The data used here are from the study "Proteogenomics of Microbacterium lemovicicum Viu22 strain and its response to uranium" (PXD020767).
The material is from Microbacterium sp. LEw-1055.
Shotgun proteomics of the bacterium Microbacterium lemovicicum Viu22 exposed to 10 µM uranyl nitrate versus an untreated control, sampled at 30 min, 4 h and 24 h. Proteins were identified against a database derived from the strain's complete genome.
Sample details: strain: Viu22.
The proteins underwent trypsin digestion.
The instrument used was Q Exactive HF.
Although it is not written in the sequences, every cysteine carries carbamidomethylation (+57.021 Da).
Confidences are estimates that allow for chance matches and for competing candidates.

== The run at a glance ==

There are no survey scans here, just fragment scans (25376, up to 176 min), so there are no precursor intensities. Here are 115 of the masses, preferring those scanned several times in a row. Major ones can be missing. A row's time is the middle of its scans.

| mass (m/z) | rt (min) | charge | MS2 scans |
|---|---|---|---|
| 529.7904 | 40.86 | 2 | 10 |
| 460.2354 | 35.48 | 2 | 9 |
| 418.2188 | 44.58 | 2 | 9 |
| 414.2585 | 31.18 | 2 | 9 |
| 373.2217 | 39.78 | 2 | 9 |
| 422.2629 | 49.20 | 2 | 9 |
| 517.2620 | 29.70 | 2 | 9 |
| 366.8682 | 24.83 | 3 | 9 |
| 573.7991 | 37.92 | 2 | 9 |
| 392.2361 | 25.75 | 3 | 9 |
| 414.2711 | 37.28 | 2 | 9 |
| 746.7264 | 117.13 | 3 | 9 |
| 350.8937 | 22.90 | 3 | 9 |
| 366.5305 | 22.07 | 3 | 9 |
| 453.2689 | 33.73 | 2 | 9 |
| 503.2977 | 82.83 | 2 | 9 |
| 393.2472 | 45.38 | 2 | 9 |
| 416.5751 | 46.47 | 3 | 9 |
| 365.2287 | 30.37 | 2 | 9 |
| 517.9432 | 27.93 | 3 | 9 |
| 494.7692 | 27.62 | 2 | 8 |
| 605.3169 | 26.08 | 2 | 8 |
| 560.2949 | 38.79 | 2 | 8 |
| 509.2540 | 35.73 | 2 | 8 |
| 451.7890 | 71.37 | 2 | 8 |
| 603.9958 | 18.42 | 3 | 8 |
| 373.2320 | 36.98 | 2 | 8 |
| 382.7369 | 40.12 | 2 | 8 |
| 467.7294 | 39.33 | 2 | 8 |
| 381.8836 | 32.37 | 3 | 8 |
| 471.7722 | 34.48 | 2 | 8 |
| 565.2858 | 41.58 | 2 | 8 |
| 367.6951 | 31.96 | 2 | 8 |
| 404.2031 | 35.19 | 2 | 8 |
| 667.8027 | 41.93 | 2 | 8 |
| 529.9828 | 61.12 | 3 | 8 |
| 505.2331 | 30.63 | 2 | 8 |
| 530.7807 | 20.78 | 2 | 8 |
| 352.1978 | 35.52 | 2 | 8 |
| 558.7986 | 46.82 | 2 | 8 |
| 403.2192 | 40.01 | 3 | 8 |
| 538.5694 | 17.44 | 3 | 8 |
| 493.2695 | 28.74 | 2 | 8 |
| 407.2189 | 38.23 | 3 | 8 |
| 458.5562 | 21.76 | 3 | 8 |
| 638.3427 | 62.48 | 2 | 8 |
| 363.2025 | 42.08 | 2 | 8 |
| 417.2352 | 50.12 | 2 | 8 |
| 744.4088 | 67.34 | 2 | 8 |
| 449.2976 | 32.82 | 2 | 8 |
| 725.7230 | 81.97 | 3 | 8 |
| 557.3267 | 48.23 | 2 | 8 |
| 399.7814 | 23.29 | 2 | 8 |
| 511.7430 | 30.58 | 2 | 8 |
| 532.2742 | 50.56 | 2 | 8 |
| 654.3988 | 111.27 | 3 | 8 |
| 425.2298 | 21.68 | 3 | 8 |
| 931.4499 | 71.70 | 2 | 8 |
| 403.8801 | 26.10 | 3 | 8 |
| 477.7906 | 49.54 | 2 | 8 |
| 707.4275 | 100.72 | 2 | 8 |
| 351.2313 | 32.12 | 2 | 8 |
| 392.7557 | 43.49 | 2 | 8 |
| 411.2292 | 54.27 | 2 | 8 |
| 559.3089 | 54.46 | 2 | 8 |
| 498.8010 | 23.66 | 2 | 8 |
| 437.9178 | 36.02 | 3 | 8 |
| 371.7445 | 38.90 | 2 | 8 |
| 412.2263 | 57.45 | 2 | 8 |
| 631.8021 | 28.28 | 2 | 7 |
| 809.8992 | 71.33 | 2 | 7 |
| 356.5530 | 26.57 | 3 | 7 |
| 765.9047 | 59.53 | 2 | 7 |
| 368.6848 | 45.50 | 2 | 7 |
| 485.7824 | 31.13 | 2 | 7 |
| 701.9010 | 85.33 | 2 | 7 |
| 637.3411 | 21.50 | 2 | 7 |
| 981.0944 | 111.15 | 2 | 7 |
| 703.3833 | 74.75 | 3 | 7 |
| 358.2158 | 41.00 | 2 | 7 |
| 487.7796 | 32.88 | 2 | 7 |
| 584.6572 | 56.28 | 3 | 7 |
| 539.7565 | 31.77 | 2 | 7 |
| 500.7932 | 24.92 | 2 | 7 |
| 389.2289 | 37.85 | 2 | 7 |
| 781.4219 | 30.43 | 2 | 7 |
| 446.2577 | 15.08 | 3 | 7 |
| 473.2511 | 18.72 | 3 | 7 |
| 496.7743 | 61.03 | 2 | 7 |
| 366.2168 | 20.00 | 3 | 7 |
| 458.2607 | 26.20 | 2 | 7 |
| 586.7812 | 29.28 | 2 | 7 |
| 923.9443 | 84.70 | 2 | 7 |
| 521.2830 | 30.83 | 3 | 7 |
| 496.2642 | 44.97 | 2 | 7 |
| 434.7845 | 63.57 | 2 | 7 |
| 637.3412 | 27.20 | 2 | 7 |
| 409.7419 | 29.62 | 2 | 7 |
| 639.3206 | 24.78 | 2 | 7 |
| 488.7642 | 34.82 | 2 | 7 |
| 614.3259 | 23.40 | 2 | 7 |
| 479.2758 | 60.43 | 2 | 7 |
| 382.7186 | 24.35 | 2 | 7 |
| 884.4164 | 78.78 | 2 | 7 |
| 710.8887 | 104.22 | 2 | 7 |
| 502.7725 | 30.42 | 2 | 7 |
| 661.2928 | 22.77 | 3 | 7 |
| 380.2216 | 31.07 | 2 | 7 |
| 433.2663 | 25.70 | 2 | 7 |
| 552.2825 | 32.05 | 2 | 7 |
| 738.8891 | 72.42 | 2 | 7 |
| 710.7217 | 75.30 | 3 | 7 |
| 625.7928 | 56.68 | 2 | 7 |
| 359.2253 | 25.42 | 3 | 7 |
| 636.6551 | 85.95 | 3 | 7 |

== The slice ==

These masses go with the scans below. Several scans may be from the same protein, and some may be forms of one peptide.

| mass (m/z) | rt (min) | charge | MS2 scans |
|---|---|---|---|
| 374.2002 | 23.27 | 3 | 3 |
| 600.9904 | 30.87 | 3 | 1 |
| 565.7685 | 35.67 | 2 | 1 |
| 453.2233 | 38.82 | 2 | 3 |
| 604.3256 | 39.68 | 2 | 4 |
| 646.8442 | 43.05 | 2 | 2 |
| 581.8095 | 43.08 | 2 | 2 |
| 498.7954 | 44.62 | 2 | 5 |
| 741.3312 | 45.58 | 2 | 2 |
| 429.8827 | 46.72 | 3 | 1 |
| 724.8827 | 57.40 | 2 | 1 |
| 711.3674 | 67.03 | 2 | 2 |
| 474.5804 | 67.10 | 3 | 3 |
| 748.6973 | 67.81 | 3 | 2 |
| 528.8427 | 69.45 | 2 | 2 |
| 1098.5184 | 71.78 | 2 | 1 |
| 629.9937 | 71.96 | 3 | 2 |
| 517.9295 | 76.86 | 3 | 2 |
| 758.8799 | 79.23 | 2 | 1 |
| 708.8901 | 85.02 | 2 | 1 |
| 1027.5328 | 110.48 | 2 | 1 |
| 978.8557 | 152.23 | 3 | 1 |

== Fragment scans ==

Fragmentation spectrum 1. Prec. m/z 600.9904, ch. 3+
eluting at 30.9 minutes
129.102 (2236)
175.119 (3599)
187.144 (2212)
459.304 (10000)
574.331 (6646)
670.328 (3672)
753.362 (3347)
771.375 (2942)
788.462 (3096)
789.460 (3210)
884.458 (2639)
Annotated peaks:
y1+ 175.119
y4+ 459.304
y5+ 574.331
y7+ 788.462
b6+ 670.328
b7+ 771.375
b8+ 884.458
b7-H2O+ 753.362
Proposed sequence: RAQQGETLETLDGKVR - 90%

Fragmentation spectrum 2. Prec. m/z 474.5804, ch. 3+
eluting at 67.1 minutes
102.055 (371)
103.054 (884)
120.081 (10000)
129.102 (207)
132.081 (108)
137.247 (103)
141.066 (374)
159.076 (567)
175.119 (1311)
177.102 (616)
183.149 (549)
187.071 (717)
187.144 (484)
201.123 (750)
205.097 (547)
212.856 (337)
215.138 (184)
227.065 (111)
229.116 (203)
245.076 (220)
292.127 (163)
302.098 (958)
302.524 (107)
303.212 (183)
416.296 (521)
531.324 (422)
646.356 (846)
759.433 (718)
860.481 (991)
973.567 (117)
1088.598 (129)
Annotated peaks:
y1+ 175.119
y2+ 303.212
y3+ 416.296
y4+ 531.324
y5+ 646.356
y6+ 759.433
y7+ 860.481
y8+ 973.567
y9+ 1088.598
b2+ 205.097
a2+ 177.102
internal GE-CO 159.076
internal GE 187.071
internal LT-CO 187.144
internal DL-CO 201.123
internal LT 215.138
internal ED-H2O 227.065
internal DL 229.116
internal ED 245.076
internal GED 302.098
E immonium 102.055
F immonium 120.081
Proposed sequence: FGEDLTLDDLKR - 99%

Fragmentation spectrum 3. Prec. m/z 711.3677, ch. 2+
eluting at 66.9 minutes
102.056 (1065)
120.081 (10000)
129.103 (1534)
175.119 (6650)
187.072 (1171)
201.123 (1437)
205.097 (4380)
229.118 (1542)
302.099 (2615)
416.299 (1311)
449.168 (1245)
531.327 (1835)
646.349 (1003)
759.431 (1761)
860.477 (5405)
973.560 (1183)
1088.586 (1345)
The same neutral mass as scan 2, in a different charge state and at about the same time. Recurring here: that scan's y1+, y3+, y4+, y5+, y6+, y7+, y8+ and y9+.
Annotated peaks:
y1+ 175.119
y3+ 416.299
y4+ 531.327
y5+ 646.349
y6+ 759.431
y7+ 860.477
y8+ 973.560
y9+ 1088.586
b2+ 205.097
b4+ 449.168
internal GE 187.072
internal DL-CO 201.123
internal DL 229.118
internal GED 302.099
E immonium 102.056
F immonium 120.081
Proposed sequence: FGEDLTLDDLKR - 99%

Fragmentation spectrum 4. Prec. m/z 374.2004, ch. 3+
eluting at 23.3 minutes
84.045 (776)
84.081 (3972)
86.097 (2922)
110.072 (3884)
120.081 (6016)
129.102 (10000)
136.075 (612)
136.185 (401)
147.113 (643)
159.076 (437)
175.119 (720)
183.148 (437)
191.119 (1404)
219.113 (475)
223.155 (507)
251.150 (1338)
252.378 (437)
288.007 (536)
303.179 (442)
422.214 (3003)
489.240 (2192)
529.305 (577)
Annotated peaks:
y1+ 175.119
y2+ 303.179
y4+ 489.240
b2+ 251.150
b4+ 422.214
a2+ 223.155
E-H2O immonium 84.045
L/I immonium 86.097
H immonium 110.072
Proposed sequence: HLGNPLGEQR - 99%

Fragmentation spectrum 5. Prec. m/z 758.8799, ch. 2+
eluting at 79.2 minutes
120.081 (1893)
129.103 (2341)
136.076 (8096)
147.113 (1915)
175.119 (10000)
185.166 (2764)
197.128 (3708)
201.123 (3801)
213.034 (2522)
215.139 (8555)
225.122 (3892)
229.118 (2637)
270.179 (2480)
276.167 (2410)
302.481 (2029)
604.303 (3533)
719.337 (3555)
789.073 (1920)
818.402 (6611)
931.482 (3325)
Annotated peaks:
y1+ 175.119
y2+ 276.167
y5+ 604.303
y6+ 719.337
y7+ 818.402
y8+ 931.482
b2-H2O+ 225.122
a2+ 215.139
internal LD-CO 201.123
internal LD 229.118
Proposed sequence: ELDLDLVDAQETR - 99%

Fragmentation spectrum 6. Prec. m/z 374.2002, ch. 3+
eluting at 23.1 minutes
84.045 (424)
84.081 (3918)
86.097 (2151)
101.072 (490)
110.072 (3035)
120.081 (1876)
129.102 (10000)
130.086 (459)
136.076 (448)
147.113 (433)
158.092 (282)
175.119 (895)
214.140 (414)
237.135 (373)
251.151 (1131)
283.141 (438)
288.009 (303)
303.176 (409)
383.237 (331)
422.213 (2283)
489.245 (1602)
Same precursor as scan 4 and at about the same time. Shared peaks include scan 4's b2+, b4+, y1+, y2+ and y4+.
Annotated peaks:
y1+ 175.119
y2+ 303.176
y4+ 489.245
b2+ 251.151
b4+ 422.213
y1-NH3+ 158.092
E-H2O immonium 84.045
L/I immonium 86.097
Q immonium 101.072
H immonium 110.072
Proposed sequence: HLGNPLGEQR - 99%

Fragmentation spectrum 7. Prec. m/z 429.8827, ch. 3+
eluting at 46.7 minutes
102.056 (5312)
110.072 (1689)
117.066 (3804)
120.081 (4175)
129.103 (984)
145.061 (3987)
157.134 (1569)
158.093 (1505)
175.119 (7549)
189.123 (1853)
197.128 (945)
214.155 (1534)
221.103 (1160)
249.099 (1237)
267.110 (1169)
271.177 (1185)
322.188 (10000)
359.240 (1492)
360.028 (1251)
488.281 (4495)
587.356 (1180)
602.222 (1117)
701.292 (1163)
Annotated peaks:
y1+ 175.119
y3+ 359.240
y4+ 488.281
y5+ 587.356
b2+ 267.110
b5+ 602.222
b6+ 701.292
y1-NH3+ 158.093
y2-NH3+ 271.177
b2-H2O+ 249.099
a1+ 102.056
H immonium 110.072
Proposed sequence: EHGYDVVEAIR - 99%

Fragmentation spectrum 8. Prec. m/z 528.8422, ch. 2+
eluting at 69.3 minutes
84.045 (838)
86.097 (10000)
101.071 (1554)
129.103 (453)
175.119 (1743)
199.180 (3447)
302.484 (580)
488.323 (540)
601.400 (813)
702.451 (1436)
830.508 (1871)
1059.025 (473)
Annotated peaks:
y1+ 175.119
y4+ 488.323
y5+ 601.400
y6+ 702.451
y7+ 830.508
a2+ 199.180
Q-NH3 immonium 84.045
L/I immonium 86.097
Q immonium 101.071
Proposed sequence: LIQTLVTLR - 99%

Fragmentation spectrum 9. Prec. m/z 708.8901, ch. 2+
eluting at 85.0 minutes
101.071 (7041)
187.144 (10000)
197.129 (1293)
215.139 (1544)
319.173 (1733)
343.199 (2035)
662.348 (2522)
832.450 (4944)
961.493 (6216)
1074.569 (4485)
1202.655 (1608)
Annotated peaks:
y3+ 319.173
y6+ 662.348
y8+ 832.450
y9+ 961.493
y10+ 1074.569
y11+ 1202.655
b2+ 215.139
b3+ 343.199
b2-H2O+ 197.129
a2+ 187.144
Q immonium 101.071
Proposed sequence: TLQLEGLLTEGSR - 99%

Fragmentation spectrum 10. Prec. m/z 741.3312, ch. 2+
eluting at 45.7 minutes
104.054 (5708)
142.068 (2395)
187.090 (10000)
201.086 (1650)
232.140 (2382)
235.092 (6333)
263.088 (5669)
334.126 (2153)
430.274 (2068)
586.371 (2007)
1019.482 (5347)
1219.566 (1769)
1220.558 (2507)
Annotated peaks:
y2+ 232.140
y4+ 430.274
y6+ 586.371
y10+ 1019.482
y12+ 1219.566
b2+ 263.088
b3+ 334.126
a2+ 235.092
internal AE 201.086
M immonium 104.054
Proposed sequence: MMAETGCDGVVVGR - 90%

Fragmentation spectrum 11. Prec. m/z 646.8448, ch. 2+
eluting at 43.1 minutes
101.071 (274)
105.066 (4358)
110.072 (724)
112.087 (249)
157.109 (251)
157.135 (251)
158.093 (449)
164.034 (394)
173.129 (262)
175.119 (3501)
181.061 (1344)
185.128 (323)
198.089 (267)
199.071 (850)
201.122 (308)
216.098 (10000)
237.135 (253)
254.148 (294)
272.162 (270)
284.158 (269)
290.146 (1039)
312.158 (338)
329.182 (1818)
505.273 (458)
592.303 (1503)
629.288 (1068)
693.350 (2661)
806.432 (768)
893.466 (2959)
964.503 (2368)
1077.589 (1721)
Annotated peaks:
y1+ 175.119
y5+ 505.273
y6+ 592.303
y7+ 693.350
y8+ 806.432
y9+ 893.466
y10+ 964.503
y11+ 1077.589
b2+ 216.098
b3+ 329.182
y1-H2O+ 157.109
y1-NH3+ 158.093
b2-H2O+ 198.089
b2-NH3+ 199.071
b3-NH3+ 312.158
internal LA-CO 157.135
internal SL-CO 173.129
internal LA 185.128
internal SL 201.122
internal LAS-H2O 254.148
internal LAS 272.162
Q immonium 101.071
R-NH3 immonium 112.087
Proposed sequence: SQLASLTSGSVSR - 99%

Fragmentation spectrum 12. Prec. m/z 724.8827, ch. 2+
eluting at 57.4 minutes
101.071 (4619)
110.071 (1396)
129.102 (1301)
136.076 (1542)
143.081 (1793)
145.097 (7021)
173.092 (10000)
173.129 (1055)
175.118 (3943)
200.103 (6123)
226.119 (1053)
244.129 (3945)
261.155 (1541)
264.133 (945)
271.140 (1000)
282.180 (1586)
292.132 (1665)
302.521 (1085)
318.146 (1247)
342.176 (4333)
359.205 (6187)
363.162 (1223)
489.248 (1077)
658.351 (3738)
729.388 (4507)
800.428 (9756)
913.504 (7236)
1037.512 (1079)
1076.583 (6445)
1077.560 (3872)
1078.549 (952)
Annotated peaks: no ion series assigned
Proposed sequence: no peptide assigned
Several fragments fit a peptide of similar m/z: TAAQYIAAGIEPSR (2+), giving b2+ 173.092, y1+ 175.118, b3+ 244.129, y3+ 359.205, y6+ 658.351, y7+ 729.388, y8+ 800.428, y9+ 913.504

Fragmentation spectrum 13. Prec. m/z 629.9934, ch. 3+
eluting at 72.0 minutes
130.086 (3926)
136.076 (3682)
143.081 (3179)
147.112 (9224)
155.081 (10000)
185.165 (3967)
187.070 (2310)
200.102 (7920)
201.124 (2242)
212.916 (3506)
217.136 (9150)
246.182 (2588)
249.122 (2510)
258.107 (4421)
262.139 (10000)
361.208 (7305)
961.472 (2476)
Annotated peaks:
y1+ 147.112
y2+ 262.139
y3+ 361.208
y9+ 961.472
b3+ 200.102
y1-NH3+ 130.086
internal AA 143.081
internal AD 187.070
internal AAD 258.107
Proposed sequence: GAAADAVGSVKEVASDVVDK - 90%

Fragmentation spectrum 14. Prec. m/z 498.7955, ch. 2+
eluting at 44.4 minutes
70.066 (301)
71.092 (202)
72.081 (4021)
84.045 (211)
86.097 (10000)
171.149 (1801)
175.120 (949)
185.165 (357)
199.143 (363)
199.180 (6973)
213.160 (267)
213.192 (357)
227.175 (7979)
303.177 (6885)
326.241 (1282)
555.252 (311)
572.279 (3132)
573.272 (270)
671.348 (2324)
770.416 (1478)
Annotated peaks:
y1+ 175.120
y2+ 303.177
y5+ 572.279
y6+ 671.348
y7+ 770.416
b2+ 227.175
b3+ 326.241
y5-NH3+ 555.252
a2+ 199.180
internal VV-CO 171.149
internal LV-CO 185.165
internal VV 199.143
internal LV 213.160
P immonium 70.066
V immonium 72.081
Q-NH3 immonium 84.045
L/I immonium 86.097
Proposed sequence: LLVVGPDQR - 99%

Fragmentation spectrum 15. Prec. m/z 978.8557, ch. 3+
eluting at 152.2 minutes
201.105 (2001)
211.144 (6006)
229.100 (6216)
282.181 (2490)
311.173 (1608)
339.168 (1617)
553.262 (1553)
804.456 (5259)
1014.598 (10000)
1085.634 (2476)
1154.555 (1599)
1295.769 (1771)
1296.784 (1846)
Annotated peaks:
y7+ 804.456
y9+ 1014.598
y10+ 1085.634
y12+ 1295.769
b3-H2O+ 339.168
b5-H2O+ 553.262
internal PI 211.144
internal PIA 282.181
internal PNV 311.173
y12+ isotope 1296.784
Proposed sequence: EINDVIWDYVPM[+15.9949]FPIAPLPNVYAIK via the M+1 peak - 55%

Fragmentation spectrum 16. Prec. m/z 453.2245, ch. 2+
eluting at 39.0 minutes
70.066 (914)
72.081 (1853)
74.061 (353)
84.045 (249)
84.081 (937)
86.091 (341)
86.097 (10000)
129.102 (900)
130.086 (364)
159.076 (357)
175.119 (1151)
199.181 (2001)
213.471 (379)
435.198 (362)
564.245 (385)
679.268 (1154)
Annotated peaks:
y1+ 175.119
y3+ 435.198
y4+ 564.245
y5+ 679.268
a2+ 199.181
E-H2O immonium 84.045
L/I immonium 86.097
Proposed sequence: LLDEMER - 99%

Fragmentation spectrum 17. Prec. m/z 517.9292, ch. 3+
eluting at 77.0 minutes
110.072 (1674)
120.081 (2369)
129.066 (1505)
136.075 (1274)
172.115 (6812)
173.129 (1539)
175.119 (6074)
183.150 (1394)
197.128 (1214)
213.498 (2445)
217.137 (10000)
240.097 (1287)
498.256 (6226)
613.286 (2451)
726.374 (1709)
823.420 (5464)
Annotated peaks:
y1+ 175.119
y3+ 498.256
y4+ 613.286
y5+ 726.374
y6+ 823.420
a2+ 217.137
H immonium 110.072
Proposed sequence: MLQQLDPLDHWR - 90%

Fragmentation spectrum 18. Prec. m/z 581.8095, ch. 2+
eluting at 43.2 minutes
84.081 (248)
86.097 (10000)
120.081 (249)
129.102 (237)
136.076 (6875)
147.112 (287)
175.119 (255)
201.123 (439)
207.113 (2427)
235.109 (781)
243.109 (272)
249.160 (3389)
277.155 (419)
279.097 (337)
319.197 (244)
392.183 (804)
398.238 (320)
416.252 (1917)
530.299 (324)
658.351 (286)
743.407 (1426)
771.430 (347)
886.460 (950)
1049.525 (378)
Annotated peaks:
y1+ 147.112
y3+ 319.197
y4+ 416.252
y5+ 530.299
y6+ 658.351
y7+ 771.430
y8+ 886.460
y9+ 1049.525
b2+ 277.155
b3+ 392.183
y1-H2O+ 129.102
y2-NH3+ 201.123
y4-H2O+ 398.238
a2+ 249.160
internal QN 243.109
internal YD 279.097
K-NH3 immonium 84.081
L/I immonium 86.097
Y immonium 136.076
Proposed sequence: IYDLQNPTAK - 99%

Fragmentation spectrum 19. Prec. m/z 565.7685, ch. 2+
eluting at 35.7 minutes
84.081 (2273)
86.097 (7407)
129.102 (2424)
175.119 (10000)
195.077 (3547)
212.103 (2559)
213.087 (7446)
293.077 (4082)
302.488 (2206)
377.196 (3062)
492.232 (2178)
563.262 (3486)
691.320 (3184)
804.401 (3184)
Annotated peaks:
y1+ 175.119
y3+ 377.196
y5+ 563.262
y6+ 691.320
y7+ 804.401
b2+ 212.103
b2-NH3+ 195.077
internal PD 213.087
L/I immonium 86.097
Proposed sequence: NPDLQADMAR - 99%

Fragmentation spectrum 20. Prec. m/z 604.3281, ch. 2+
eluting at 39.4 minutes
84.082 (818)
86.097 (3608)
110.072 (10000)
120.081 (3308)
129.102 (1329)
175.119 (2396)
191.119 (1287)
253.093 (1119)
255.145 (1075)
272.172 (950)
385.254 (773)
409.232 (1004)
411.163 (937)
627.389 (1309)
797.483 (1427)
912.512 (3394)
Annotated peaks:
y1+ 175.119
y2+ 272.172
y3+ 385.254
y5+ 627.389
y7+ 797.483
y8+ 912.512
b4+ 411.163
y2-NH3+ 255.145
internal HD 253.093
L/I immonium 86.097
H immonium 110.072
Proposed sequence: ASHDAVIEIPR - 99%

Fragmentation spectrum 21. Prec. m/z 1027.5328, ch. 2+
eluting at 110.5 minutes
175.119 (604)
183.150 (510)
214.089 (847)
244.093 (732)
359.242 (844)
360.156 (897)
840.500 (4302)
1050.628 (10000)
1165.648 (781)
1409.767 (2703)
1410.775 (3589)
Annotated peaks:
y1+ 175.119
y3+ 359.242
y8+ 840.500
y10+ 1050.628
y11+ 1165.648
y13+ 1409.767
internal NE 244.093
internal PFD 360.156
y13+ isotope 1410.775
Proposed sequence: LSSNENPFDPLPGVVEALR - 90%

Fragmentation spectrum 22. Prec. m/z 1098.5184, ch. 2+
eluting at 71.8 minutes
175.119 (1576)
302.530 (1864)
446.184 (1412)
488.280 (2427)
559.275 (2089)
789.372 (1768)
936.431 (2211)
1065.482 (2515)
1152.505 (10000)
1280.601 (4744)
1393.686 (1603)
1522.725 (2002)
Annotated peaks:
y1+ 175.119
y4+ 488.280
y7+ 789.372
y8+ 936.431
y9+ 1065.482
y10+ 1152.505
y11+ 1280.601
y12+ 1393.686
y13+ 1522.725
b4+ 446.184
b5+ 559.275
Proposed sequence: SKDDLDELKSEFGEDELAR - 99%

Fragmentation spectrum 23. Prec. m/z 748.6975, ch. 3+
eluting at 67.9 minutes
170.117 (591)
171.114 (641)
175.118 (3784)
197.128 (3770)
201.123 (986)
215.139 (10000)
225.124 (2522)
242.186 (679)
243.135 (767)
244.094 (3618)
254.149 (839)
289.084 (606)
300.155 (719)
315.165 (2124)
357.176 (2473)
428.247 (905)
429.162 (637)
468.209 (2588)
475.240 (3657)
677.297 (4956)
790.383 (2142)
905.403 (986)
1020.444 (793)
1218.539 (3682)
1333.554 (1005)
Annotated peaks:
y1+ 175.118
y3+ 475.240
y5+ 677.297
y6+ 790.383
y7+ 905.403
y8+ 1020.444
y10+ 1218.539
y11+ 1333.554
b2+ 243.135
b3+ 300.155
b2-H2O+ 225.124
b5-H2O+ 468.209
a2+ 215.139
internal LG 171.114
internal IS 201.123
internal IK 242.186
internal GAD 244.094
internal KAD 315.165
internal LGAD 357.176
internal IKAD 428.247
internal DPTD 429.162
Proposed sequence: ELGADLIKADPTDDISDYHR - 99%

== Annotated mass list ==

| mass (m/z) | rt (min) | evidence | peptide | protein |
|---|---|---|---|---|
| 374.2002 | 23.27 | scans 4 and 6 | HLGNPLGEQR | - |
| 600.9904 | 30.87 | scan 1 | RAQQGETLETLDGKVR | - |
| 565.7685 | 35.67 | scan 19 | NPDLQADMAR | LLM class F420-dependent oxidoreductase (A0A4Y3QMK4) |
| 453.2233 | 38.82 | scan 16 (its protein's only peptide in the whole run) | LLDEMER | DUF3040 domain-containing protein (A0A147F849) (rests on one peptide) |
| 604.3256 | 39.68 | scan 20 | ASHDAVIEIPR | - |
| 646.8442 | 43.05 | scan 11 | SQLASLTSGSVSR | - |
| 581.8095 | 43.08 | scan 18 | IYDLQNPTAK | - |
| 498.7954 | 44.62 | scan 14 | LLVVGPDQR | - |
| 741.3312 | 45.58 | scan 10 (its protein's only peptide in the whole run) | MMAETGCDGVVVGR | tRNA-dihydrouridine synthase (A0A147FBU2) (rests on one peptide) |
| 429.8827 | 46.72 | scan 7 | EHGYDVVEAIR | - |
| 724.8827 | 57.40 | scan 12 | not assigned | - |
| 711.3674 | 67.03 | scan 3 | FGEDLTLDDLKR | - |
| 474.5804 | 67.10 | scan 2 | FGEDLTLDDLKR | - |
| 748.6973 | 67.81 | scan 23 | ELGADLIKADPTDDISDYHR | - |
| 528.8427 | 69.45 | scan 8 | LIQTLVTLR | - |
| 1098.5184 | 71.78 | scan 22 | SKDDLDELKSEFGEDELAR | - |
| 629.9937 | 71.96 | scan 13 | GAAADAVGSVKEVASDVVDK | - |
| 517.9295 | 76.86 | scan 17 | MLQQLDPLDHWR | - |
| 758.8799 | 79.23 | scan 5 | ELDLDLVDAQETR | - |
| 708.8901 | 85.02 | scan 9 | TLQLEGLLTEGSR | - |
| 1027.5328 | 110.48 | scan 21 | LSSNENPFDPLPGVVEALR | - |
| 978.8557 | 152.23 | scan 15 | EINDVIWDYVPM[+15.9949]FPIAPLPNVYAIK via the M+1 peak (uncertain) | - |